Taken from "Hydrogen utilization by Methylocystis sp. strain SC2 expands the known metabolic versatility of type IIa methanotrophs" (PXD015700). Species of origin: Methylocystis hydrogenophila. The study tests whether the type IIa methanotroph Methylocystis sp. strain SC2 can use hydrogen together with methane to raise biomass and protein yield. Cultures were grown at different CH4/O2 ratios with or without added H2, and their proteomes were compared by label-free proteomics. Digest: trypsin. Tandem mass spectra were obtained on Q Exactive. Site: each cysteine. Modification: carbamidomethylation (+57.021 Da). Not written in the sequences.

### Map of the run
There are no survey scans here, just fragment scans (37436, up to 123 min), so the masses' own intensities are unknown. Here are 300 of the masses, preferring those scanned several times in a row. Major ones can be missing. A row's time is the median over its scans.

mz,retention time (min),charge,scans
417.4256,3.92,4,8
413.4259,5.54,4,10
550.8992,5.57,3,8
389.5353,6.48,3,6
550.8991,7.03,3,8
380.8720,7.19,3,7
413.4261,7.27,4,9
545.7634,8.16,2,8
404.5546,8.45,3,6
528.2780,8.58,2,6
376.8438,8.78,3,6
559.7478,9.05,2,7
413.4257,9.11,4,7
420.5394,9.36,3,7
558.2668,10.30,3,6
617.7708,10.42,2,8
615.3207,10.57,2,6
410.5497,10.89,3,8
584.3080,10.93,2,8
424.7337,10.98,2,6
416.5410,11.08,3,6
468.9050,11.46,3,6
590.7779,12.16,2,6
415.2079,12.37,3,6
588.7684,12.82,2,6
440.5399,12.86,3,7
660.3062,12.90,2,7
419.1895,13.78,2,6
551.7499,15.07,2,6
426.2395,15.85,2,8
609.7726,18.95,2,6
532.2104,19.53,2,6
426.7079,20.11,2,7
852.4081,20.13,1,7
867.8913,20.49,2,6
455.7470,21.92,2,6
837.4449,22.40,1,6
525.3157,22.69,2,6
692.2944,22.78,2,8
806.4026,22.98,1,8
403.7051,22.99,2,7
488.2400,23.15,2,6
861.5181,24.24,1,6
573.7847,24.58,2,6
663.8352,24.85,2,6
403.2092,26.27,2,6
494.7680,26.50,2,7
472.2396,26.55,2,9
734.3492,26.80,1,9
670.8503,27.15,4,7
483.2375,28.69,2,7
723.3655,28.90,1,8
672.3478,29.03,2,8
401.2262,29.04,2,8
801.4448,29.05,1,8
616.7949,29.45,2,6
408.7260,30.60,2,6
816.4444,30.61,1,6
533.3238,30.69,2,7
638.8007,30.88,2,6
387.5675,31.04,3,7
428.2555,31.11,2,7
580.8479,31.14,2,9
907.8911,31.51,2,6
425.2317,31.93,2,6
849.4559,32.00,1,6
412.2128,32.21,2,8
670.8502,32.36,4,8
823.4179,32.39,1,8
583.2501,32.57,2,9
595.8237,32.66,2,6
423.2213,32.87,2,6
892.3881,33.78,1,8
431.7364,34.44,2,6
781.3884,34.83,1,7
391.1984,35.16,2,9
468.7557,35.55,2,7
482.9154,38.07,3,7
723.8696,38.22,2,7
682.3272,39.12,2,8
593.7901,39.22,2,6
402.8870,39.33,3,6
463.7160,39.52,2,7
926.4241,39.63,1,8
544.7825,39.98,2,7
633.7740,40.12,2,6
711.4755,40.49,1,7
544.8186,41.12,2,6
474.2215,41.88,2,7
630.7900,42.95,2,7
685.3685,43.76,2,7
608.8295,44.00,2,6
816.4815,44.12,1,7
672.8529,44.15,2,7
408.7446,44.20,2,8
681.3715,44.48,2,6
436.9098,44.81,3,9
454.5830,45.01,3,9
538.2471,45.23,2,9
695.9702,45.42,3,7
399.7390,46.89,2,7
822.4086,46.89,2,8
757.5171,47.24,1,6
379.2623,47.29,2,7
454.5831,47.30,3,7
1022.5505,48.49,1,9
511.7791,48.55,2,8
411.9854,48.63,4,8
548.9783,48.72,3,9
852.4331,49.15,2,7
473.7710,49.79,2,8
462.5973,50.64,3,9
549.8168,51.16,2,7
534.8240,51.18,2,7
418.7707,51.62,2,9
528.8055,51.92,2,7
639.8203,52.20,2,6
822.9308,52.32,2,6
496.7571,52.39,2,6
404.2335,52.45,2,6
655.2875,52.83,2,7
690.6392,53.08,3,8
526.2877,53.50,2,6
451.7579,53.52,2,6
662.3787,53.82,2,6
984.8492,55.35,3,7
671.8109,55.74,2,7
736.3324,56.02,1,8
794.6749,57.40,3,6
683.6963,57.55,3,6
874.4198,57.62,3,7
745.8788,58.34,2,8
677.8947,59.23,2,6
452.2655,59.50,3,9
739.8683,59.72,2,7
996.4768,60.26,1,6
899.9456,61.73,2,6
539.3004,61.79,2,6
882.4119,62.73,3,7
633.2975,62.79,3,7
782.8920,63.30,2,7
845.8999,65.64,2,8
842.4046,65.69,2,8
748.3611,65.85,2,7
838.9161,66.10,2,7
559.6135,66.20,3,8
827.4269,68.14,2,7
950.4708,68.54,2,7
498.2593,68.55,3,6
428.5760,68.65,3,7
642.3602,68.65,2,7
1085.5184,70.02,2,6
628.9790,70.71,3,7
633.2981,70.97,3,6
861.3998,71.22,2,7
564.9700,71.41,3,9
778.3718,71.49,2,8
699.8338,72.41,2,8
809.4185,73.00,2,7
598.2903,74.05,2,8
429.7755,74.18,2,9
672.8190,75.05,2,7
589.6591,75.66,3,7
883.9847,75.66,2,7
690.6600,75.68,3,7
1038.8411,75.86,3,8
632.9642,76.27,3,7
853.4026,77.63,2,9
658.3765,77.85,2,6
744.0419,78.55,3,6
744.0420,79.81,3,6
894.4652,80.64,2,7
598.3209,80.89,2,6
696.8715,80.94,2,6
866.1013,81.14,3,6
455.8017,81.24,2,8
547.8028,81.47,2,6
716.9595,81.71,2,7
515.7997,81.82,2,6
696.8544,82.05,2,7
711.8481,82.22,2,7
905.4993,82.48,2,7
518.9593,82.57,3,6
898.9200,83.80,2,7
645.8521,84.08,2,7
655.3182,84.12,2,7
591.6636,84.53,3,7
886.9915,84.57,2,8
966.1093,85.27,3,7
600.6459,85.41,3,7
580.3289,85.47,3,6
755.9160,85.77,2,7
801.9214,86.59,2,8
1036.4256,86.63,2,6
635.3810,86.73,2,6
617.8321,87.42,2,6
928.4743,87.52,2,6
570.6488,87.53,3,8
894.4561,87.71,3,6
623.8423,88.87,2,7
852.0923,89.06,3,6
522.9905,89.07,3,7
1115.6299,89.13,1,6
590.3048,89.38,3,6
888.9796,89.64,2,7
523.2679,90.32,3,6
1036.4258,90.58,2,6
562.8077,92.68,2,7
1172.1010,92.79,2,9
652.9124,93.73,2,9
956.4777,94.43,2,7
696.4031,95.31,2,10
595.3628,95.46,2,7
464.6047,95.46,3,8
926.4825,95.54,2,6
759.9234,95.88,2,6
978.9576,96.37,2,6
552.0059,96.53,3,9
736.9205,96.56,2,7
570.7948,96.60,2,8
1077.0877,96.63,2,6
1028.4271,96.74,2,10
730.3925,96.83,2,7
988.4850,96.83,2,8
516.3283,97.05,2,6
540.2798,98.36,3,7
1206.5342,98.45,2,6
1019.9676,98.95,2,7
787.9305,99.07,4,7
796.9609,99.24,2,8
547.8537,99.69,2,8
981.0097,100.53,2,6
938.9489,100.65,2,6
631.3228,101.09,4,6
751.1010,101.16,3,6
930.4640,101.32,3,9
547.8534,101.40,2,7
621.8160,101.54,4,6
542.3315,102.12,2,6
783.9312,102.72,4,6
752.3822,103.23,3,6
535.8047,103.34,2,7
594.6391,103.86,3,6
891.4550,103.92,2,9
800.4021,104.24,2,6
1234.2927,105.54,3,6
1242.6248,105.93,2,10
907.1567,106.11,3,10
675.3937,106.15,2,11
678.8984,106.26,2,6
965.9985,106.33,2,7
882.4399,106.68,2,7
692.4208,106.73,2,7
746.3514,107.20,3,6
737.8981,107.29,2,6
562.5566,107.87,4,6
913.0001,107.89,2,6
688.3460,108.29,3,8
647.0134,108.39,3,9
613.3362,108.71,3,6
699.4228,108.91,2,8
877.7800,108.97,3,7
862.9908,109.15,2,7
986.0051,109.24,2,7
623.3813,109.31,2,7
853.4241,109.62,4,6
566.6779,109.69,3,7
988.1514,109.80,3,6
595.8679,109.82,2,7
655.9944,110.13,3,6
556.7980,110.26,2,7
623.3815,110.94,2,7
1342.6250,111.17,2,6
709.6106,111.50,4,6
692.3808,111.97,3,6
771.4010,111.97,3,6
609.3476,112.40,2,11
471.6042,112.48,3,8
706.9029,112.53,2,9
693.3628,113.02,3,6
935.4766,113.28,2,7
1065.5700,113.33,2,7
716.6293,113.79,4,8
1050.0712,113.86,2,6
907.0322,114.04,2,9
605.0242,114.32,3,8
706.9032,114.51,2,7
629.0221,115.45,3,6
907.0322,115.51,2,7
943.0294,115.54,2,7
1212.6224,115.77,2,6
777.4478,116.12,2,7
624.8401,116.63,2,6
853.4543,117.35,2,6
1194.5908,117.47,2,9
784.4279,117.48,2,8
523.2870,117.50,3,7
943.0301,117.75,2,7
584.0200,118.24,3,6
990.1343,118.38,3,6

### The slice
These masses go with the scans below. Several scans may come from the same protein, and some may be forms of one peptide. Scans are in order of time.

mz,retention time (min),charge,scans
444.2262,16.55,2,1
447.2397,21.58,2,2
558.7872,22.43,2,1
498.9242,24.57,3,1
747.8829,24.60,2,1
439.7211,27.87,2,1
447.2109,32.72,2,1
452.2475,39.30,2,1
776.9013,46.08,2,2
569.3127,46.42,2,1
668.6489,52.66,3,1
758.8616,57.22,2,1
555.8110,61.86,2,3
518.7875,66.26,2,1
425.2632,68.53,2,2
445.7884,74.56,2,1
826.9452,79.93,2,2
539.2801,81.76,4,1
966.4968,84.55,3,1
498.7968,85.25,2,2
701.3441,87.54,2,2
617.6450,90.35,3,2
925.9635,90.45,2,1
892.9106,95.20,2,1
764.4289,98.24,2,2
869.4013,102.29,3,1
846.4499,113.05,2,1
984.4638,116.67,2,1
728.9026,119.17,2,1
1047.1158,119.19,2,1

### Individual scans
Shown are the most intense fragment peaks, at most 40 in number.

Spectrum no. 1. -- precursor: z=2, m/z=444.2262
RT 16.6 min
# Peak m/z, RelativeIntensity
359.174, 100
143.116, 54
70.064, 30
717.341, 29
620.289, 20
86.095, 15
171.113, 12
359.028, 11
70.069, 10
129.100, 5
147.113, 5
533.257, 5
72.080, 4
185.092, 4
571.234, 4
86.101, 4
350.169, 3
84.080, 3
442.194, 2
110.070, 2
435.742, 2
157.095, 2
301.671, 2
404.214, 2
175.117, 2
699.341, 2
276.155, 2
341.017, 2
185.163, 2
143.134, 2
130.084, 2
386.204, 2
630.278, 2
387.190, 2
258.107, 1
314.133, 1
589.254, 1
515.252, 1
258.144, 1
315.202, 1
Marked peaks:
ion	m/z
y1 +K	147.113
y2 +E	276.155
y3 +Q	404.214
y4 +E	533.257
y5 +S	620.289
y6 +P	717.341
y6++	359.174
b2 +GL	171.113
y1-NH3	130.084
y2-H2O	258.144
y3-H2O	386.204
y3-NH3	387.190
y6-H2O++	350.169
a2	143.116
int. PS-CO	157.095
int. PS	185.092
int. EQ	258.107
int. PSE	314.133
int. PSEQ	442.194
int. PSEQE	571.234
imm P	70.064
imm K-NH3	84.080
imm L/I	86.095
Hits:
#1 GLPSEQEK	0.99
From: ABC transporter substrate-binding protein (F7D13_02645, A0ABX6EGD5, Methylocystis rosea)

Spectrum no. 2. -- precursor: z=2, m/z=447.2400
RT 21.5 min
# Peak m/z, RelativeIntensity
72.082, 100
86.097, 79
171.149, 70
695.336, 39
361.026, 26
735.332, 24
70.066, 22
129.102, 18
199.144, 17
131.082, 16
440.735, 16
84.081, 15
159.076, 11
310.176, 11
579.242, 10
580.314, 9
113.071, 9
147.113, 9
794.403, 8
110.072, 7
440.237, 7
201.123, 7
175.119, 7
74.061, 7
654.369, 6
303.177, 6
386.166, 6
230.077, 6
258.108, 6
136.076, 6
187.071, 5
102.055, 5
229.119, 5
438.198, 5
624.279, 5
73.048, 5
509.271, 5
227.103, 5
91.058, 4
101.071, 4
Marked peaks:
ion	m/z
y1 +K	147.113
y2 +Y	310.176
y4 +AQ	509.271
y5 +A	580.314
y6 +D	695.336
y7 +V	794.403
b2 +VV	199.144
y1-H2O	129.102
a2	171.149
int. DA-CO	159.076
int. DA	187.071
int. DAA	258.108
int. DAAQ	386.166
imm V	72.082
imm K-NH3	84.081
imm Q	101.071
imm Y	136.076
Hits:
#1 VVDAAQYK	0.99
From: ABC transporter substrate-binding protein (F7D13_02645, A0ABX6EGD5, Methylocystis rosea)

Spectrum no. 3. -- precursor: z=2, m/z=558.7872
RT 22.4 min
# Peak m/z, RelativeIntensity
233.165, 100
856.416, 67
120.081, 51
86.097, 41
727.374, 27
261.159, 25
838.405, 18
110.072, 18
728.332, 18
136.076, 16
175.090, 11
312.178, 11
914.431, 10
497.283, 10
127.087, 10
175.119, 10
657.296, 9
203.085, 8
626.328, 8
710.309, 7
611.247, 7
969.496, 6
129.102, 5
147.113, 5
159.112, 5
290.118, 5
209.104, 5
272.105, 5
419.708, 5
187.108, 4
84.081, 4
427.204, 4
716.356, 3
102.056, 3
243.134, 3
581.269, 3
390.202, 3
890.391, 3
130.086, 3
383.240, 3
Marked peaks:
ion	m/z
y1 +K	147.113
y3 +HV	383.240
y5 +GG	497.283
y6 +E	626.328
y7 +T	727.374
y8 +E	856.416
y9 +I	969.496
b2 +FI	261.159
b3 +E	390.202
y1-H2O	129.102
y1-NH3	130.086
y8-H2O	838.405
y8-H2O++	419.708
a2	233.165
int. IE	243.134
imm K-NH3	84.081
imm L/I	86.097
imm E	102.056
imm H	110.072
imm F	120.081
Hits:
#1 FIETEGGHVK	0.99
From: Uncharacterized protein (EHO51_01660, A0A3G8M0W8, Methylocystis rosea)

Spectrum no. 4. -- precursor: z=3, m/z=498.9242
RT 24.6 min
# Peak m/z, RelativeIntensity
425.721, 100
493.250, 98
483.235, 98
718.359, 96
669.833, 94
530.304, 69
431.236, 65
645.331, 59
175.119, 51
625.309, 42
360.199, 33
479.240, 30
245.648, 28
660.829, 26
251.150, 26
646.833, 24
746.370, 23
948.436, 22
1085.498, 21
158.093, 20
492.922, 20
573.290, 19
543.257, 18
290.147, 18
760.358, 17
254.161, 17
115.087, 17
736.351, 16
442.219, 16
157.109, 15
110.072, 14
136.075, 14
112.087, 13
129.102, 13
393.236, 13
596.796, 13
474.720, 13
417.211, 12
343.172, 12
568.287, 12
Marked peaks:
ion	m/z
y1 +R	175.119
y4 +GGA	360.199
y5 +A	431.236
y6 +V	530.304
y7 +D	645.331
y8 +D	760.358
y11 +PPM	1085.498
y11++	543.257
y13++ +PR	669.833
b2 +RP	254.161
b7++	425.721
b8++ +D	483.235
b10++ +VA	568.287
b11++ +G	596.796
b12++ +G	625.309
b13++ +A	660.829
y1-H2O	157.109
y1-NH3	158.093
y4-NH3	343.172
b3-NH3	393.236
b4-NH3++	245.648
b7-NH3++	417.211
b8-NH3	948.436
b8-NH3++	474.720
precursor-H2O+++	492.922
precursor-NH3+++	493.250
imm R-NH3	112.087
Hits:
#1 RPRPPMDDVAGGAR	0.99
From: DUF4167 domain-containing protein (F7D13_13805, A0ABX6ELI3, Methylocystis rosea)

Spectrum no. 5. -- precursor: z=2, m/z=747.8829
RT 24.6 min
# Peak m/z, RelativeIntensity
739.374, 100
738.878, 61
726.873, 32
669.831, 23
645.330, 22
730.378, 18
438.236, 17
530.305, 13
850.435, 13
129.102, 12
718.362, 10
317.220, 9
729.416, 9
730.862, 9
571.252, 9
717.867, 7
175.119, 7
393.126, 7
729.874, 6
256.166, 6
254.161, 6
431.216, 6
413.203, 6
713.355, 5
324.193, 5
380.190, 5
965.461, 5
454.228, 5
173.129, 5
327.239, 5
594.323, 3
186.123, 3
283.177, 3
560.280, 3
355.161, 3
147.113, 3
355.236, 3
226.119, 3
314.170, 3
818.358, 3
Same neutral mass as scan 4, in a different charge state and at about the same time. Recurring here: scan 4's b2, y1, y6, y7 and y13++.
Marked peaks:
ion	m/z
y1 +R	175.119
y6	530.305
y7 +D	645.330
y13++	669.831
b2 +RP	254.161
b7	850.435
b8 +D	965.461
precursor-H2O++	738.878
precursor-NH3++	739.374
Hits:
#1 RPRPPMDDVAGGAR	0.90
From: DUF4167 domain-containing protein (F7D13_13805, A0ABX6ELI3, Methylocystis rosea)

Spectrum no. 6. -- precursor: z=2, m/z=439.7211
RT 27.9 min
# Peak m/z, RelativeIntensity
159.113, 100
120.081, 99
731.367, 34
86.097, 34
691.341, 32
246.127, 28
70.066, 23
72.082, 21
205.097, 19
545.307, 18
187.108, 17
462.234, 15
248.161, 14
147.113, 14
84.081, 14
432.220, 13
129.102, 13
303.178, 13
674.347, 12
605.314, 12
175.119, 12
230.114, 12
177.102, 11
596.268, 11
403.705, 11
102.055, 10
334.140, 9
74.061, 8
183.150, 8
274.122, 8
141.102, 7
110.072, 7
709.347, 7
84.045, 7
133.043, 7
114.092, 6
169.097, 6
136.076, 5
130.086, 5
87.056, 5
Marked peaks:
ion	m/z
y1 +R	175.119
y2 +Q	303.178
y3 +E	432.220
y4 +I	545.307
y5 +E	674.347
y6 +G	731.367
b2 +FG	205.097
b3 +E	334.140
a2	177.102
imm E-H2O	84.045
imm L/I	86.097
imm E	102.055
imm F	120.081
Hits:
#1 FGEIEQR	0.99
From: 2-oxoadipate dioxygenase/decarboxylase (F7D13_05375, A0ABX6EG83, Methylocystis rosea)

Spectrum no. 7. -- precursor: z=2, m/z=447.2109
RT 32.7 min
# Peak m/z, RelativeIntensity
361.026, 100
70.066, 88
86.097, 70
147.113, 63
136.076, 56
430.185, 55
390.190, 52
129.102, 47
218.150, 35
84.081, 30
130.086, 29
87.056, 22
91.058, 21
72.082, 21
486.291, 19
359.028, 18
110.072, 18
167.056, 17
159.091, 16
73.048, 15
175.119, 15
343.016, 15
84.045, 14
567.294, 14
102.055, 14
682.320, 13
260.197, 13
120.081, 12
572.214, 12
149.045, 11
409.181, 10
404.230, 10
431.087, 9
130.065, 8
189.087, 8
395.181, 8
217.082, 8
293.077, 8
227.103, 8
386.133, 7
Marked peaks:
ion	m/z
y1 +K	147.113
y2 +A	218.150
y3 +W	404.230
y4 +Y	567.294
y5 +D	682.320
y6++ +P	390.190
y1-H2O	129.102
y1-NH3	130.086
a1	87.056
imm P	70.066
imm K-NH3	84.081
imm Y	136.076
imm W	159.091
Hits:
#1 NPDYWAK	0.99
From: ABC transporter substrate-binding protein (F7D13_02645, A0ABX6EGD5, Methylocystis rosea)

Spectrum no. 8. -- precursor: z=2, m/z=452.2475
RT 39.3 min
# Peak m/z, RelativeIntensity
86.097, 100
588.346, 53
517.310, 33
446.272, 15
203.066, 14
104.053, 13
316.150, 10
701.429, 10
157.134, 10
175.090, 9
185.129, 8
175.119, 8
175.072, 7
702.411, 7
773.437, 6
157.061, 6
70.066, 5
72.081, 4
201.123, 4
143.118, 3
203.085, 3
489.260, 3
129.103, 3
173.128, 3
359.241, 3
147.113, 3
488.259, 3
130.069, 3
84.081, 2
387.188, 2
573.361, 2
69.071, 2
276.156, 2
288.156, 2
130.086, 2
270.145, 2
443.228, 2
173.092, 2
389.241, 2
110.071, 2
Marked peaks:
ion	m/z
y1 +R	175.119
y3 +LA	359.241
y4 +S	446.272
y5 +A	517.310
y6 +A	588.346
y7 +I	701.429
b2 +SD	203.066
b3 +I	316.150
b4 +A	387.188
a2	175.072
a3	288.156
int. IA-CO	157.134
int. SL-CO	173.128
int. IA	185.129
int. SL	201.123
imm L/I	86.097
Hits:
#1 SDIAASLAR	0.99
From: Hydroxylamine reductase (hcp, A0A3G8M4L7, Methylocystis rosea)

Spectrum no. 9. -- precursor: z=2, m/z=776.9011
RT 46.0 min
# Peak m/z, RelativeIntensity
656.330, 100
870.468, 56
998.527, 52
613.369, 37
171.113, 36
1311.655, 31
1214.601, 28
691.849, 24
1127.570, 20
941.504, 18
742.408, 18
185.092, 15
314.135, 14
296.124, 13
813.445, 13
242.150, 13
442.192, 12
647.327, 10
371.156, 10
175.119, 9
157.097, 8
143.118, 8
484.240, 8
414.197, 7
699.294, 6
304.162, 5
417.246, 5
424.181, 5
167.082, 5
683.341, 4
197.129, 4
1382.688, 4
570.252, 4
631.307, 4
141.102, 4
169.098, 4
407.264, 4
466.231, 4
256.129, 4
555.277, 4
Marked peaks:
ion	m/z
y1 +R	175.119
y2 +E	304.162
y3 +L	417.246
y5 +PV	613.369
y6 +E	742.408
y7 +A	813.445
y8 +G	870.468
y9 +A	941.504
y10 +G	998.527
y11 +E	1127.570
y12 +S	1214.601
y13 +P	1311.655
y13++	656.330
b3 +AAV	242.150
b6 +PSE	555.277
b8 +GA	683.341
y13-H2O++	647.327
int. AV-CO	143.118
int. PS-CO	157.097
int. PS-H2O	167.082
int. AV	171.113
int. PS	185.092
int. VP	197.129
int. PSE-H2O	296.124
int. PSE	314.135
int. PSEG	371.156
int. PSEGA	442.192
Hits:
#1 AAVPSEGAGAEPVLER	0.50
#2 AVAPSEGAGAEPVLER	0.45
The peaks leave doubt about the order of one residue pair.
From: a variant or close relative of DUF4167 domain-containing protein (F7D13_13805, A0ABX6ELI3, Methylocystis rosea), if the peptide is right

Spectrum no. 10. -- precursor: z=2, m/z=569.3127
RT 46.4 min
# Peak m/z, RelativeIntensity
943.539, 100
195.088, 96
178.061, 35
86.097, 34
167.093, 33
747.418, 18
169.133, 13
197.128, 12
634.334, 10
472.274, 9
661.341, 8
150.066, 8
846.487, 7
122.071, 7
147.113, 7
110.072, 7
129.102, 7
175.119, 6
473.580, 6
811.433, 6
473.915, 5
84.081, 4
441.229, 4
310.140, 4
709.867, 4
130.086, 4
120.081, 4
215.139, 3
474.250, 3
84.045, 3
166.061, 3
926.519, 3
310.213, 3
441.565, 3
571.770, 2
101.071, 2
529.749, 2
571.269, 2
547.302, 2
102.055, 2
Marked peaks:
ion	m/z
y1 +R	175.119
y4 +QML	547.302
y5 +S	634.334
y6 +I	747.418
y7 +V	846.487
y8 +P	943.539
y8++	472.274
b2 +GH	195.088
y8-NH3	926.519
a2	167.093
int. PV-CO	169.133
int. PV	197.128
int. PVI	310.213
imm Q-NH3	84.045
imm L/I	86.097
imm Q	101.071
imm H	110.072
Hits:
#1 GHPVISQMLR	0.99
From: ABC transporter substrate-binding protein (F7D13_02645, A0ABX6EGD5, Methylocystis rosea)

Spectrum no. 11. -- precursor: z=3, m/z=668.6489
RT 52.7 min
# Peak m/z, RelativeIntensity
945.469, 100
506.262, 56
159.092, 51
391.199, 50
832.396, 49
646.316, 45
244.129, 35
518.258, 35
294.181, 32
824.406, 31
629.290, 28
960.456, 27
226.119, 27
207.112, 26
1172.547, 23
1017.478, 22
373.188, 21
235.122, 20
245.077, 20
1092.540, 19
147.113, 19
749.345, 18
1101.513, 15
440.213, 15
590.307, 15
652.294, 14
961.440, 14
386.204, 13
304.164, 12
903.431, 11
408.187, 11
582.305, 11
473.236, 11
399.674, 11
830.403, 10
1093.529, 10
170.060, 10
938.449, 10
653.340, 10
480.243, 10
Marked peaks:
ion	m/z
y1 +K	147.113
y4 +DQQ	518.258
y5 +Q	646.316
y6 +W	832.396
y7 +A	903.431
y8 +G	960.456
y9 +G	1017.478
b5	582.305
b6 +A	653.340
b8 +GN	824.406
b11 +YGG	1101.513
b12 +A	1172.547
y3-NH3	386.204
y5-NH3	629.290
y6-NH3++	408.187
a2	207.112
a3	304.164
int. PH	235.122
int. PHLAGN	590.307
imm W	159.092
Hits:
#1 AYPHLAGNYGGAWQDQQK	0.99
From: Hydroxylamine reductase (hcp, A0A3G8M4L7, Methylocystis rosea)

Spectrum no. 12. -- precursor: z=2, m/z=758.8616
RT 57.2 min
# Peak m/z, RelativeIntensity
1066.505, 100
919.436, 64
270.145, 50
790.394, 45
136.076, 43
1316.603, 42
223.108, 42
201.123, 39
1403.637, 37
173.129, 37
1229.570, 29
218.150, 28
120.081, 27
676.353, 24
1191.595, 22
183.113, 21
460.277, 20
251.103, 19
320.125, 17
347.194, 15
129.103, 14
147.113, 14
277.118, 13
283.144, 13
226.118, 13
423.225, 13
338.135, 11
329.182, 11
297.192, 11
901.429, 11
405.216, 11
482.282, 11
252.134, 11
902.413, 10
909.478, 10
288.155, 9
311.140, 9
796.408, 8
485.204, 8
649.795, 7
Marked peaks:
ion	m/z
y1 +K	147.113
y2 +A	218.150
y3 +E	347.194
y4 +L	460.277
y6 +SE	676.353
y7 +N	790.394
y8 +E	919.436
y9 +F	1066.505
y10 +Y	1229.570
y11 +S	1316.603
y12 +S	1403.637
b2 +IS	201.123
b3 +S	288.155
y1-H2O	129.103
y3-H2O	329.182
y8-H2O	901.429
y8-NH3	902.413
y11-H2O++	649.795
b2-H2O	183.113
b3-H2O	270.145
a2	173.129
int. SY-CO	223.108
int. SY	251.103
int. FE	277.118
int. YF-CO	283.144
int. YF	311.140
int. SSY-H2O	320.125
int. SSY	338.135
int. SSYF	485.204
imm F	120.081
imm Y	136.076
Hits:
#1 ISSYFENSELEAK	0.99
From: ABC transporter substrate-binding protein (F7D13_02645, A0ABX6EGD5, Methylocystis rosea)

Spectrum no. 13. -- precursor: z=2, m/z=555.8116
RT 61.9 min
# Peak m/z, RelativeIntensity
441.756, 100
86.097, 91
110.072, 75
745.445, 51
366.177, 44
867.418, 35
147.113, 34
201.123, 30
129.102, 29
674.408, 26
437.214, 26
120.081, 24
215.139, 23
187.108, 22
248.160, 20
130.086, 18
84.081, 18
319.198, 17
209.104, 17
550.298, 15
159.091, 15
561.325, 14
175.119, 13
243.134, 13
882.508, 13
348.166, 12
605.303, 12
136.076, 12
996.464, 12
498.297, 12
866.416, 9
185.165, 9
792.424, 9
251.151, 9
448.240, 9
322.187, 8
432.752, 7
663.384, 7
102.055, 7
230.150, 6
Marked peaks:
ion	m/z
y1 +K	147.113
y2 +T	248.160
y3 +A	319.198
y4 +E	448.240
y5 +L	561.325
y6 +I	674.408
y7 +A	745.445
y8 +H	882.508
y8++	441.756
y9++ +L	498.297
b3 +DLH	366.177
b4 +A	437.214
b5 +I	550.298
b6 +L	663.384
b7 +E	792.424
y1-H2O	129.102
y1-NH3	130.086
y2-H2O	230.150
y8-H2O++	432.752
b3-H2O	348.166
a2	201.123
int. HA	209.104
int. LE-CO	215.139
int. LE	243.134
int. LH	251.151
int. LHA	322.187
imm K-NH3	84.081
imm L/I	86.097
imm E	102.055
imm H	110.072
Hits:
#1 DLHAILEATK	0.99
From: Hydroxylamine reductase (hcp, A0A3G8M4L7, Methylocystis rosea)

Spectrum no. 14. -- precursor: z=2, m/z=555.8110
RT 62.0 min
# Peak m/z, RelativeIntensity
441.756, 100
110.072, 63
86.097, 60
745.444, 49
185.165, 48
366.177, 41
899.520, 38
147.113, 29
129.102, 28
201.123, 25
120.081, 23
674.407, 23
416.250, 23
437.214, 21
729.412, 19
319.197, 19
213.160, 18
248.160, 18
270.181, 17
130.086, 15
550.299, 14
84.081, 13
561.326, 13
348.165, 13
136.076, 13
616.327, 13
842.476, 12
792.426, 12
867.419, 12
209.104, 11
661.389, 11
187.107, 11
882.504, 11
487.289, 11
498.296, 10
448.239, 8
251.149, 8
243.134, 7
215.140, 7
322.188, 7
The same precursor as scan 13 and at about the same time. The peaks in common include scan 13's y3, y4, y5, y6, y7, y8, y8++ and y9++.
Marked peaks:
ion	m/z
y1 +K	147.113
y2 +T	248.160
y3 +A	319.197
y4 +E	448.239
y5 +L	561.326
y6 +I	674.407
y7 +A	745.444
y8 +H	882.504
y8++	441.756
y9++ +L	498.296
b3 +DLH	366.177
b4 +A	437.214
b5 +I	550.299
b7 +LE	792.426
y1-H2O	129.102
y1-NH3	130.086
b3-H2O	348.165
a2	201.123
int. HA	209.104
int. LE-CO	215.140
int. LE	243.134
int. LH	251.149
int. LHA	322.188
imm K-NH3	84.081
imm L/I	86.097
imm H	110.072
Hits:
#1 DLHAILEATK	0.99
From: Hydroxylamine reductase (hcp, A0A3G8M4L7, Methylocystis rosea)

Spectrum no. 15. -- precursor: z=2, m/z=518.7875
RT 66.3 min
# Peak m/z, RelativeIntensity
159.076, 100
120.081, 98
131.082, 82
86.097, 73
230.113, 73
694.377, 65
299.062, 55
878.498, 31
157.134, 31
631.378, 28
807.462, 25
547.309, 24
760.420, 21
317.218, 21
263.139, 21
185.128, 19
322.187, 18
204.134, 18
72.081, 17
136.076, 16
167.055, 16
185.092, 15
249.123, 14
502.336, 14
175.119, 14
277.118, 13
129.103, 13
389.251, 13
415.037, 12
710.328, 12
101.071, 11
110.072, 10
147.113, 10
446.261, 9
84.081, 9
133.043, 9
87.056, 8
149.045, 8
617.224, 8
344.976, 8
Marked peaks:
ion	m/z
y1 +K	147.113
y2 +G	204.134
y3 +L	317.218
y4 +E	446.261
y5 +T	547.309
y6 +F	694.377
y7 +L	807.462
y8 +A	878.498
b2 +SA	159.076
b3 +A	230.113
y1-H2O	129.103
a2	131.082
int. AL-CO	157.134
int. AL	185.128
int. FT	249.123
imm K-NH3	84.081
imm L/I	86.097
imm F	120.081
Hits:
#1 SAALFTELGK	0.99
From: Isoquinoline 1-oxidoreductase subunit (F7D13_03485, A0ABX6EGS3, Methylocystis rosea)

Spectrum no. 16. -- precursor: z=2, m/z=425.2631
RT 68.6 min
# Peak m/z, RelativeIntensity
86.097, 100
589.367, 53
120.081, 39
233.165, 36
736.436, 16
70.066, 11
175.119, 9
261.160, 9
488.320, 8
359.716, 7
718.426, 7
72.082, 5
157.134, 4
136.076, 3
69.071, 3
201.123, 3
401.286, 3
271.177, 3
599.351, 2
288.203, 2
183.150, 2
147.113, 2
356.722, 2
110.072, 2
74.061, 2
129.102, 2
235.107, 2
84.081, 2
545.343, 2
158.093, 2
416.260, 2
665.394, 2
Marked peaks:
ion	m/z
y1 +R	175.119
y2 +L	288.203
y3 +L	401.286
y4 +S	488.320
y5 +T	589.367
y6 +F	736.436
b2 +IF	261.160
y1-NH3	158.093
y2-NH3	271.177
y6-H2O	718.426
y6-H2O++	359.716
a2	233.165
precursor-H2O++	416.260
int. SL	201.123
imm T	74.061
imm L/I	86.097
imm F	120.081
Hits:
#1 IFTSLLR	0.99
From: 2-oxoadipate dioxygenase/decarboxylase (F7D13_05375, A0ABX6EG83, Methylocystis rosea)

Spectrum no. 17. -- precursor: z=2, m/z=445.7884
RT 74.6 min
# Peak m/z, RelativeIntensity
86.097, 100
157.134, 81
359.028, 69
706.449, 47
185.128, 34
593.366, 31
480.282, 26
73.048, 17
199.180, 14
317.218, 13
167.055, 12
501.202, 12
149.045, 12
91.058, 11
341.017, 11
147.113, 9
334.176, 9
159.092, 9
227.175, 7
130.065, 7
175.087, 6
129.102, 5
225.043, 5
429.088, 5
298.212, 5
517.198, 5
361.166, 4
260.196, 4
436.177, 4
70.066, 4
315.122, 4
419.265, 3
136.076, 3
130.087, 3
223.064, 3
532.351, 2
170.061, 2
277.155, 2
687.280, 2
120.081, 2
Marked peaks:
ion	m/z
y1 +K	147.113
y2 +L	260.196
y3 +G	317.218
y4 +Y	480.282
y5 +L	593.366
y6 +I	706.449
b2 +AL	185.128
b3 +I	298.212
y1-H2O	129.102
y1-NH3	130.087
a2	157.134
int. LI-CO	199.180
int. LI	227.175
int. LY	277.155
int. LYG	334.176
imm L/I	86.097
imm Y	136.076
Hits:
#1 ALILYGLK	0.99
From: Hydroxylamine reductase (hcp, A0A3G8M4L7, Methylocystis rosea)

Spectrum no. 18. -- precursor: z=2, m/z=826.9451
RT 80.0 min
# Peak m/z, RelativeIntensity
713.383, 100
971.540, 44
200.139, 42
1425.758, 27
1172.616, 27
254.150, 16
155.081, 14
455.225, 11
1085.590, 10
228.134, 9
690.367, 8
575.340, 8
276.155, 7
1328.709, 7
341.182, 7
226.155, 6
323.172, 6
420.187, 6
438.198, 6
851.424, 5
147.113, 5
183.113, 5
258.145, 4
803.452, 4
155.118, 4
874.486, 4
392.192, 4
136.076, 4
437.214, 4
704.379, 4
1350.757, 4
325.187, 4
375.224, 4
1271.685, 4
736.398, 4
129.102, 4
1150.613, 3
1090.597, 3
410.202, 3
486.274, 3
Marked peaks:
ion	m/z
y1 +K	147.113
y2 +E	276.155
y3 +V	375.224
y5 +SL	575.340
y6 +D	690.367
y7 +I	803.452
y8 +A	874.486
y9 +P	971.540
y9++	486.274
y10 +N	1085.590
y11 +S	1172.616
y12 +V	1271.685
y13 +G	1328.709
y14 +P	1425.758
y14++	713.383
b2 +NL	228.134
b3 +P	325.187
y1-H2O	129.102
y2-H2O	258.145
y14-H2O++	704.379
a2	200.139
int. PG	155.081
int. PGV	254.150
int. PGVS	341.182
int. PGVSN	455.225
Hits:
#1 NLPGVSNPAIDSLVEK	0.99
From: ABC transporter substrate-binding protein (F7D13_02645, A0ABX6EGD5, Methylocystis rosea)

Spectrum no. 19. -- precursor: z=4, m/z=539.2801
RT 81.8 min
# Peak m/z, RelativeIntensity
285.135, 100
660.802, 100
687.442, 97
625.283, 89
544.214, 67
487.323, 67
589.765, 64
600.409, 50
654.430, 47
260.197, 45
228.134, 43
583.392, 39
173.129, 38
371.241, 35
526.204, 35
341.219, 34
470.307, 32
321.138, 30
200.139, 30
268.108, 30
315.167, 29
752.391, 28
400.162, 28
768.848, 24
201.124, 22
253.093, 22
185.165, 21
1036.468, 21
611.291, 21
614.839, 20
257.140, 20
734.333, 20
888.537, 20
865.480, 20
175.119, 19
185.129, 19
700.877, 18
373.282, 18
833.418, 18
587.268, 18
Marked peaks:
ion	m/z
y2 +LK	260.197
y3 +I	373.282
y4 +N	487.323
y5 +L	600.409
y6 +S	687.442
y11++	614.839
y13++ +TA	700.877
b2 +FH	285.135
b3 +D	400.162
b5 +GS	544.214
b6++ +P	321.138
b11++	589.765
b12++ +A	625.283
b13++ +A	660.802
b14++ +F	734.333
b5-H2O	526.204
b15-H2O++	768.848
a2	257.140
int. SL-CO	173.129
int. LN-CO	200.139
int. SL	201.124
int. LN	228.134
int. HD	253.093
int. SLN	315.167
int. LNI	341.219
Hits:
#1 FHDGSPLTAHDAAFSLNILK	0.99
From: ABC transporter substrate-binding protein (F7D13_02645, A0ABX6EGD5, Methylocystis rosea)

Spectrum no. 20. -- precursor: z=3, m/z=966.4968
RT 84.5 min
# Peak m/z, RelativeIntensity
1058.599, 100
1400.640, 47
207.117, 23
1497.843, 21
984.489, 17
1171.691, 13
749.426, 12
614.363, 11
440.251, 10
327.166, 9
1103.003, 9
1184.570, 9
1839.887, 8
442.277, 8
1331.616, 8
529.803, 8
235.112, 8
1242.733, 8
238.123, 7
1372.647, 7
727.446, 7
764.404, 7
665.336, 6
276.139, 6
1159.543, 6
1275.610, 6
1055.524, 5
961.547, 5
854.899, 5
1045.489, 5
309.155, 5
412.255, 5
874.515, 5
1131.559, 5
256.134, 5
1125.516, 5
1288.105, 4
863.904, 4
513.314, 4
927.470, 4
Marked peaks:
ion	m/z
y4	442.277
y5 +A	513.314
y6 +T	614.363
y7 +I	727.446
y8 +F	874.515
y9 +S	961.547
y10 +P	1058.599
y10++	529.803
y11 +L	1171.691
y15	1497.843
y15++	749.426
b9	984.489
b10 +A	1055.524
b11 +E	1184.570
b13 +SE	1400.640
b17++	863.904
b18 +L	1839.887
b17-H2O++	854.899
a13	1372.647
int. PGTA	327.166
int. PGTAL	440.251
Hits:
#1 FQPRPEASAAESEPGTALPSFITAPVAR	0.99
From: DUF4167 domain-containing protein (F7D13_13805, A0ABX6ELI3, Methylocystis rosea)
Probable second peptide in the scan: TFSGAEVDGVHTGSEFGSFGYVNNYVR (3+, m/z 966.11): y5 665.336, y6 764.404, y7 927.470, y9 1131.559, y11 1275.610

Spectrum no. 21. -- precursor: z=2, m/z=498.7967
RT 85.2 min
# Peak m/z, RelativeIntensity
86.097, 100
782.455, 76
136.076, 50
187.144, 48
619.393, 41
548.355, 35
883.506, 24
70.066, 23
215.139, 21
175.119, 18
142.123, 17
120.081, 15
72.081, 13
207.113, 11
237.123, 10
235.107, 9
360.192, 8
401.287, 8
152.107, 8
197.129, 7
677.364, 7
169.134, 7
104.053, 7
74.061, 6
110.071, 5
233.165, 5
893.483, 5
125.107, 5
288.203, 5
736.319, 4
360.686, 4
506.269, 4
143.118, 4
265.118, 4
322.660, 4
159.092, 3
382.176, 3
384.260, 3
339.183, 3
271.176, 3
Marked peaks:
ion	m/z
y1 +R	175.119
y2 +L	288.203
y3 +L	401.287
y4 +F	548.355
y5 +A	619.393
y6 +Y	782.455
y7 +T	883.506
b2 +LT	215.139
y2-NH3	271.176
y3-NH3	384.260
b2-H2O	197.129
b3-H2O	360.192
a2	187.144
int. YA-CO	207.113
int. YA	235.107
int. TY-CO	237.123
int. TY	265.118
int. YAF	382.176
imm T	74.061
imm L/I	86.097
imm F	120.081
imm Y	136.076
Hits:
#1 LTYAFLLR	0.99
From: ABC transporter substrate-binding protein (F7D13_02645, A0ABX6EGD5, Methylocystis rosea)

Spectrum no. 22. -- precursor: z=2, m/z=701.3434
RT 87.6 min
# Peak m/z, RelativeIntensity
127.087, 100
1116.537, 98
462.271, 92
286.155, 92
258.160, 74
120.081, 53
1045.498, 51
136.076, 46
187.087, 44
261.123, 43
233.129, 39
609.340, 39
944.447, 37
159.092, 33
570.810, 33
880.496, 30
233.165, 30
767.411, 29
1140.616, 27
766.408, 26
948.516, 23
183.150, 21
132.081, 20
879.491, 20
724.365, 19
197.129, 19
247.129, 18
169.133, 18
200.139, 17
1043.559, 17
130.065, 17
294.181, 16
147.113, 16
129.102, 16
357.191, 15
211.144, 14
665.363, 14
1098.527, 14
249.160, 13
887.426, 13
Marked peaks:
ion	m/z
y1 +K	147.113
y2 +F	294.181
y4 +PA	462.271
y5 +F	609.340
y6 +D	724.365
y7 +Y	887.426
y8 +G	944.447
y9 +T	1045.498
y10 +A	1116.537
b2 +VW	286.155
b3 +A	357.191
y1-H2O	129.102
y10-H2O	1098.527
a2	258.160
imm F	120.081
imm Y	136.076
imm W	159.092
Hits:
#1 VWATGYDFPAFK	0.99
From: ABC transporter substrate-binding protein (F7D13_02645, A0ABX6EGD5, Methylocystis rosea)

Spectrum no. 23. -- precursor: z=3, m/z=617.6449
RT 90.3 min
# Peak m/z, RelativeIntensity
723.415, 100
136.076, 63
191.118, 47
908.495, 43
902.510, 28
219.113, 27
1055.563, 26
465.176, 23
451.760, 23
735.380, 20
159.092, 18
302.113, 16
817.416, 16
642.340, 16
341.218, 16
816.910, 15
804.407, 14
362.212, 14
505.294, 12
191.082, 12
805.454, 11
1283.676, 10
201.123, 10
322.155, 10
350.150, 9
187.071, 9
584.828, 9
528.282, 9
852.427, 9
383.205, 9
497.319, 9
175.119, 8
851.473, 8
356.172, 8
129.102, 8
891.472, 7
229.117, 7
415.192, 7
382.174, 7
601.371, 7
Marked peaks:
ion	m/z
y3 +PPK	341.218
y4 +R	497.319
y6 +PE	723.415
y6++	362.212
y7 +Q	851.473
y8 +G	908.495
y9 +F	1055.563
y9++	528.282
y10++ +L	584.828
y11 +D	1283.676
y11++	642.340
y12++ +W	735.380
y13++ +Y	816.910
y14++ +A	852.427
b2 +FA	219.113
b3 +Y	382.174
y1-H2O	129.102
y8-NH3	891.472
a2	191.118
int. DL-CO	201.123
int. DL	229.117
int. WD	302.113
int. YW-CO	322.155
int. YW	350.150
int. PER	383.205
int. YWD	465.176
imm Y	136.076
imm W	159.092
y13++ M+1	817.416
Hits:
#1 FAYWDLFGQPERPPK	0.99
From: ABC transporter substrate-binding protein (F7D13_02645, A0ABX6EGD5, Methylocystis rosea)

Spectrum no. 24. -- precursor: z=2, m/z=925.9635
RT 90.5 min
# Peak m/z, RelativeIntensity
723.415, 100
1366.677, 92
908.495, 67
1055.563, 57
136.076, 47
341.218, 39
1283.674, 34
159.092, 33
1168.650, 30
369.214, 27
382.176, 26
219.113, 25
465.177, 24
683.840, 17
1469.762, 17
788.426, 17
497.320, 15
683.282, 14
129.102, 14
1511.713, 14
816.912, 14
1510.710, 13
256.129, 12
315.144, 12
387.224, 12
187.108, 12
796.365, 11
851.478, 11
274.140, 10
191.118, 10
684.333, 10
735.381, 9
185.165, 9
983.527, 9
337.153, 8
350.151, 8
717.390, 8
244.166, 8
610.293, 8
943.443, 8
The same neutral mass as scan 23, in a different charge state and at about the same time. The peaks in common include scan 23's y4, y6, y7, y8, y9, y11, y12++ and y13++.
Marked peaks:
ion	m/z
y2 +PK	244.166
y3 +P	341.218
y4 +R	497.320
y6 +PE	723.415
y7 +Q	851.478
y8 +G	908.495
y9 +F	1055.563
y10 +L	1168.650
y11 +D	1283.674
y12 +W	1469.762
y12++	735.381
y13++ +Y	816.912
b2 +FA	219.113
b3 +Y	382.176
b5 +WD	683.282
b6 +L	796.365
b7 +F	943.443
b12	1510.710
y1-H2O	129.102
a2	191.118
int. YW	350.151
int. YWD	465.177
imm Y	136.076
imm W	159.092
b12 M+1	1511.713
Hits:
#1 FAYWDLFGQPERPPK	0.99
From: ABC transporter substrate-binding protein (F7D13_02645, A0ABX6EGD5, Methylocystis rosea)

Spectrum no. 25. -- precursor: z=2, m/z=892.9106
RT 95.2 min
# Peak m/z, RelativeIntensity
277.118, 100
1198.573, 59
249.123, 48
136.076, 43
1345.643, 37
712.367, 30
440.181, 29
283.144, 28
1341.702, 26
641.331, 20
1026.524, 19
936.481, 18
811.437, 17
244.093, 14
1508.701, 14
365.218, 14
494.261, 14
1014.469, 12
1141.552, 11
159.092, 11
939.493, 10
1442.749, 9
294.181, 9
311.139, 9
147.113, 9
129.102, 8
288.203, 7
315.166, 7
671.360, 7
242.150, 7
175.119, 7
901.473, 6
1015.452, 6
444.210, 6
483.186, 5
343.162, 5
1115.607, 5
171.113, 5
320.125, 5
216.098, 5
Marked peaks:
ion	m/z
y1 +K	147.113
y2 +F	294.181
y3 +A	365.218
y4 +E	494.261
y5 +F	641.331
y6 +A	712.367
y7 +V	811.437
y8 +Q	939.493
y9 +S	1026.524
y10 +D	1141.552
y11 +G	1198.573
y12 +F	1345.643
y13 +Y	1508.701
b2 +FE	277.118
b3 +Y	440.181
y1-H2O	129.102
a2	249.123
int. VA	171.113
int. SQ	216.098
int. YF-CO	283.144
int. YF	311.139
int. SQV	315.166
int. FGD	320.125
int. YFGD	483.186
imm Y	136.076
Hits:
#1 FEYFGDSQVAFEAFK	0.99
From: ABC transporter substrate-binding protein (F7D13_02645, A0ABX6EGD5, Methylocystis rosea)

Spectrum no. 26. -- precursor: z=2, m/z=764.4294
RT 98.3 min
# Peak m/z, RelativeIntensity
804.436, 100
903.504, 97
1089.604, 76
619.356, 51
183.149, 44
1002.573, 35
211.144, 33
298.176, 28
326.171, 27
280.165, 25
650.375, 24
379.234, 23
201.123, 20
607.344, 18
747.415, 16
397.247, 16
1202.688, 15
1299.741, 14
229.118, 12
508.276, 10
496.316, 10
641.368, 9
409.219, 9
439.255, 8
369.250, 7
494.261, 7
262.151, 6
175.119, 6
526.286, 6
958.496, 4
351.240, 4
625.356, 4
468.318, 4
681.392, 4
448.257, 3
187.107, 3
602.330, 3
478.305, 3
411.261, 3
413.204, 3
Marked peaks:
ion	m/z
y1 +R	175.119
y2 +S	262.151
y3 +F	409.219
y5 +PI	619.356
y6 +Q	747.415
y7 +G	804.436
y8 +V	903.504
y9 +V	1002.573
y10 +S	1089.604
y11 +L	1202.688
y12 +P	1299.741
y12++	650.375
b2 +DL	229.118
b3 +P	326.171
b4 +L	439.255
b5 +S	526.286
b6 +V	625.356
y5-NH3	602.330
y12-H2O++	641.368
b5-H2O	508.276
b6-H2O	607.344
a2	201.123
a3	298.176
a4	411.261
int. LP-CO	183.149
int. SV	187.107
int. LP	211.144
int. PLSV	397.247
int. PLSVV	496.316
Hits:
#1 DLPLSVVGQPIFSR	0.99
From: ABC transporter substrate-binding protein (F7D13_02645, A0ABX6EGD5, Methylocystis rosea)

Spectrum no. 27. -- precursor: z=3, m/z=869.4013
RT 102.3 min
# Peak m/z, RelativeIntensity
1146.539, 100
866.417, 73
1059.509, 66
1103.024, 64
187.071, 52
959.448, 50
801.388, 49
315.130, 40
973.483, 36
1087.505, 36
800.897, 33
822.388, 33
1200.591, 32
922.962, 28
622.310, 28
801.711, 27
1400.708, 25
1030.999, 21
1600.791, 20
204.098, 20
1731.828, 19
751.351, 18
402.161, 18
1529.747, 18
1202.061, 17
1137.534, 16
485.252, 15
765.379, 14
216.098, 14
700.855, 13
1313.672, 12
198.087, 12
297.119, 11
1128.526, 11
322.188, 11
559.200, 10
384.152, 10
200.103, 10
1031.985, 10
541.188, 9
Marked peaks:
ion	m/z
y2 +FR	322.188
y3 +Y	485.252
y4 +H	622.310
y5 +E	751.351
y6 +A	822.388
y7 +H	959.448
y8 +Q	1087.505
y9 +L	1200.591
y10 +L	1313.672
y11 +S	1400.708
y11++	700.855
y12 +E	1529.747
y12++	765.379
y13 +A	1600.791
y13++	800.897
y14 +M	1731.828
y14++	866.417
y15++ +I	922.962
y16++ +T	973.483
y17++ +D	1030.999
y18++ +G	1059.509
y19++ +S	1103.024
y20++ +S	1146.539
b2 +DA	187.071
b3 +Q	315.130
b4 +S	402.161
y20-H2O++	1137.534
y21-NH3++	1202.061
b3-H2O	297.119
b4-H2O	384.152
int. QS-H2O	198.087
int. AQ	200.103
int. QS	216.098
Hits:
#1 DAQSSGDTIMAESLLQHAEHYFR	0.99
From: DUF4167 domain-containing protein (F7D13_13805, A0ABX6ELI3, Methylocystis rosea)

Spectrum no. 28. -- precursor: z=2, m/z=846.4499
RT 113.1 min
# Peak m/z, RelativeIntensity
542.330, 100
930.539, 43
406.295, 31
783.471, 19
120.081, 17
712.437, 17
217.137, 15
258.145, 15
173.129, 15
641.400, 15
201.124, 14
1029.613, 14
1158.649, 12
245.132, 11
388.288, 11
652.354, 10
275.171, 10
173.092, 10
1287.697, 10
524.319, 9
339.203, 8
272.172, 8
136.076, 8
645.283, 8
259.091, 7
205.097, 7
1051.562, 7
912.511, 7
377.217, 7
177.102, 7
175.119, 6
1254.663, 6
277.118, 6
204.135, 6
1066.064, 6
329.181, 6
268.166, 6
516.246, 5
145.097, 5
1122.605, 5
Marked peaks:
ion	m/z
y2 +GK	204.135
y3 +A	275.171
y6 +PGL	542.330
y7 +V	641.400
y8 +A	712.437
y9 +A	783.471
y10 +F	930.539
y11 +V	1029.613
y12 +E	1158.649
y13 +E	1287.697
b2 +SL	201.124
b3 +G	258.145
b5-H2O	516.246
b6-H2O	645.283
a2	173.129
int. GF-CO	177.102
int. GF	205.097
int. EE	259.091
int. AVP	268.166
int. FE	277.118
int. AAVP	339.203
imm F	120.081
Hits:
#1 SLGFEEVFAAVPGLAGK	0.99
From: NADH-quinone oxidoreductase subunit L (EHO51_00580, A0A3G8M357, Methylocystis rosea)

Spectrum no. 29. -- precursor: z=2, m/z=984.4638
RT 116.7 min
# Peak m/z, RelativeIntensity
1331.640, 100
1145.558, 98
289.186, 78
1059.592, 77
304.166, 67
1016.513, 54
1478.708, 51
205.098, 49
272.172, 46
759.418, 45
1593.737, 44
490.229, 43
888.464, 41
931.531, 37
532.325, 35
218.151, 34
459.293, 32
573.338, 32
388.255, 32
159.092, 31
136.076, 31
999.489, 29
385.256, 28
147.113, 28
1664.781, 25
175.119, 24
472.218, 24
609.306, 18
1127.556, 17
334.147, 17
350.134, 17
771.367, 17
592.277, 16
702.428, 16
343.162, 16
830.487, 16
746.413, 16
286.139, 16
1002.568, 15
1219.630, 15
Marked peaks:
ion	m/z
y1 +K	147.113
y2 +A	218.151
y3 +A	289.186
y4 +V	388.255
y5 +A	459.293
y6 +N	573.338
y7 +W	759.418
y8 +E	888.464
y9 +Q	1016.513
y10 +E	1145.558
y11 +W	1331.640
y12 +F	1478.708
y13 +D	1593.737
y14 +A	1664.781
b2 +FG	205.098
b3 +V	304.166
b5 +AD	490.229
y9-NH3	999.489
y10-H2O	1127.556
b5-H2O	472.218
int. VAD	286.139
int. GVAD	343.162
imm W	159.092
Hits:
#1 FGVADFWEQEWNAVAAK	0.99
From: Uncharacterized protein (EHO51_01660, A0A3G8M0W8, Methylocystis rosea)

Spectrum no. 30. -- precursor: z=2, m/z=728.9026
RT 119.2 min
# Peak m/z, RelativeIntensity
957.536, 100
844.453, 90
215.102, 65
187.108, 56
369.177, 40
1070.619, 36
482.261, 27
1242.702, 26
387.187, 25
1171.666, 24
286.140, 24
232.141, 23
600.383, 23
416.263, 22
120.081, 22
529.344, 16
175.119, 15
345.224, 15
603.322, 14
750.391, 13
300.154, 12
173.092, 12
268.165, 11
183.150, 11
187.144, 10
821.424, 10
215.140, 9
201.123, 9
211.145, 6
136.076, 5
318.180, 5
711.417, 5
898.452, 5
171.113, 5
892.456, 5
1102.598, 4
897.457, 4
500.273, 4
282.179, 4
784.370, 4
Marked peaks:
ion	m/z
y1 +R	175.119
y2 +G	232.141
y3 +L	345.224
y4 +A	416.263
y5 +L	529.344
y6 +A	600.383
y8 +DE	844.453
y9 +L	957.536
y10 +L	1070.619
y11 +T	1171.666
y12 +A	1242.702
b2 +DV	215.102
b3 +A	286.140
b4 +T	387.187
b5 +L	500.273
y7-H2O	711.417
b4-H2O	369.177
b5-H2O	482.261
a2	187.108
int. VA	171.113
int. AT	173.092
int. TL-CO	187.144
int. TL	215.140
Hits:
#1 DVATLLDEALALGR	0.99
From: Hydroxylamine reductase (hcp, A0A3G8M4L7, Methylocystis rosea)

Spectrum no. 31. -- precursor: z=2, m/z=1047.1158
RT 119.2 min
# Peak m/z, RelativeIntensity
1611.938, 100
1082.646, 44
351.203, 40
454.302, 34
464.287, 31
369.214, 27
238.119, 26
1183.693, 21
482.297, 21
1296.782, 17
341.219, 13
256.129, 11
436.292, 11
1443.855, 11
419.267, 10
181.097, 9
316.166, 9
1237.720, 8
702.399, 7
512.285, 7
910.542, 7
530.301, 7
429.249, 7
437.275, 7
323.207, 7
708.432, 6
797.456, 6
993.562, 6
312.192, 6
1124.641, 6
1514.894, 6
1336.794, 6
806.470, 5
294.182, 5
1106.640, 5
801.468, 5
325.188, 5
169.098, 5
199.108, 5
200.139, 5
Marked peaks:
ion	m/z
y6	702.399
y7 +V	801.468
y10 +PAL	1082.646
y11 +T	1183.693
y12 +L	1296.782
y13 +F	1443.855
y14 +A	1514.894
y15 +P	1611.938
y15++	806.470
b4	369.214
b5 +L	482.297
b8 +PAF	797.456
b9 +L	910.542
b4-H2O	351.203
b5-H2O	464.287
a4	341.219
a5	454.302
int. PA	169.098
int. PT-H2O	181.097
int. PT	199.108
int. GPT-H2O	238.119
int. GPT	256.129
int. PTL-H2O	294.182
int. PTL	312.192
int. PAF	316.166
int. LPAF	429.249
int. PAFLT	530.301
Hits:
#1 IGPTLPAFLTPALVDVLVEK	0.90
From: Hydroxylamine reductase (hcp, A0A3G8M4L7, Methylocystis rosea)

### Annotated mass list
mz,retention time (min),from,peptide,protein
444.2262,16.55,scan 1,GLPSEQEK,ABC transporter substrate-binding protein (A0ABX6EGD5)
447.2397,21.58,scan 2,VVDAAQYK,ABC transporter substrate-binding protein (A0ABX6EGD5)
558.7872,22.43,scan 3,FIETEGGHVK,Uncharacterized protein (A0A3G8M0W8)
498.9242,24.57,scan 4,RPRPPMDDVAGGAR,DUF4167 domain-containing protein (A0ABX6ELI3)
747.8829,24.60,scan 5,RPRPPMDDVAGGAR,DUF4167 domain-containing protein (A0ABX6ELI3)
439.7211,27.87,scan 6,FGEIEQR,2-oxoadipate dioxygenase/decarboxylase (A0ABX6EG83)
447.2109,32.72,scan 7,NPDYWAK,ABC transporter substrate-binding protein (A0ABX6EGD5)
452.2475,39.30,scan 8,SDIAASLAR,hcp
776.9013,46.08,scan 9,AAVPSEGAGAEPVLER (uncertain),"a variant or close relative of DUF4167 domain-containing protein (A0ABX6ELI3), if the peptide is right"
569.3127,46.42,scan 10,GHPVISQMLR,ABC transporter substrate-binding protein (A0ABX6EGD5)
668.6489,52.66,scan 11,AYPHLAGNYGGAWQDQQK,hcp
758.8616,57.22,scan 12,ISSYFENSELEAK,ABC transporter substrate-binding protein (A0ABX6EGD5)
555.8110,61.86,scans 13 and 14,DLHAILEATK,hcp
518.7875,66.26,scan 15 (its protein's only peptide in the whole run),SAALFTELGK,Isoquinoline 1-oxidoreductase subunit (A0ABX6EGS3) (rests on one peptide)
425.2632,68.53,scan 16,IFTSLLR,2-oxoadipate dioxygenase/decarboxylase (A0ABX6EG83)
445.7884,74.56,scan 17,ALILYGLK,hcp
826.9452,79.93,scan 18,NLPGVSNPAIDSLVEK,ABC transporter substrate-binding protein (A0ABX6EGD5)
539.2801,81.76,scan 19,FHDGSPLTAHDAAFSLNILK,ABC transporter substrate-binding protein (A0ABX6EGD5)
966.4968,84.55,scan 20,FQPRPEASAAESEPGTALPSFITAPVAR,DUF4167 domain-containing protein (A0ABX6ELI3)
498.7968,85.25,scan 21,LTYAFLLR,ABC transporter substrate-binding protein (A0ABX6EGD5)
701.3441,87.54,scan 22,VWATGYDFPAFK,ABC transporter substrate-binding protein (A0ABX6EGD5)
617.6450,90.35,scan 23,FAYWDLFGQPERPPK,ABC transporter substrate-binding protein (A0ABX6EGD5)
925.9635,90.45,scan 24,FAYWDLFGQPERPPK,ABC transporter substrate-binding protein (A0ABX6EGD5)
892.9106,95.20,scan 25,FEYFGDSQVAFEAFK,ABC transporter substrate-binding protein (A0ABX6EGD5)
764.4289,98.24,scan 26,DLPLSVVGQPIFSR,ABC transporter substrate-binding protein (A0ABX6EGD5)
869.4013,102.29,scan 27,DAQSSGDTIMAESLLQHAEHYFR,DUF4167 domain-containing protein (A0ABX6ELI3)
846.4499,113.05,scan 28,SLGFEEVFAAVPGLAGK,NADH-quinone oxidoreductase subunit L (A0A3G8M357)
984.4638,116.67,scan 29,FGVADFWEQEWNAVAAK,Uncharacterized protein (A0A3G8M0W8)
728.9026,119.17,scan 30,DVATLLDEALALGR,hcp
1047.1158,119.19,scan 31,IGPTLPAFLTPALVDVLVEK,hcp

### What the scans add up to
- Scans 1, 2, 7, 10, 12, 18, 19, 21, 22, 23, 24, 25 and 26: 12 peptides of ABC transporter substrate-binding protein (F7D13_02645, A0ABX6EGD5, Methylocystis rosea). These scans cover residues 145-152, 157-176, 179-188, 212-225, 263-269, 285-299, 313-324, 383-403, 497-504, 545-560 and 598-612 of its 636 residues.
- Scans 3 and 29: 2 peptides of Uncharacterized protein (EHO51_01660, A0A3G8M0W8, Methylocystis rosea). These scans cover residues 32-41 and 97-113 of its 123 residues.
- Scans 4, 5, 20 and 27: 3 peptides of DUF4167 domain-containing protein (F7D13_13805, A0ABX6ELI3, Methylocystis rosea). These scans cover residues 44-66, 198-225 and 263-276 of its 293 residues. Scan 9 may belong here too.
- Scans 6 and 16: 2 peptides of 2-oxoadipate dioxygenase/decarboxylase (F7D13_05375, A0ABX6EG83, Methylocystis rosea). These scans cover residues 125-131 and 290-296 of its 481 residues.
- Scans 8, 11, 13, 14, 17, 30 and 31: 6 peptides of Hydroxylamine reductase (hcp, A0A3G8M4L7, Methylocystis rosea). These scans cover residues 156-163, 199-212, 256-265, 288-305, 514-533 and 544-552 of its 554 residues.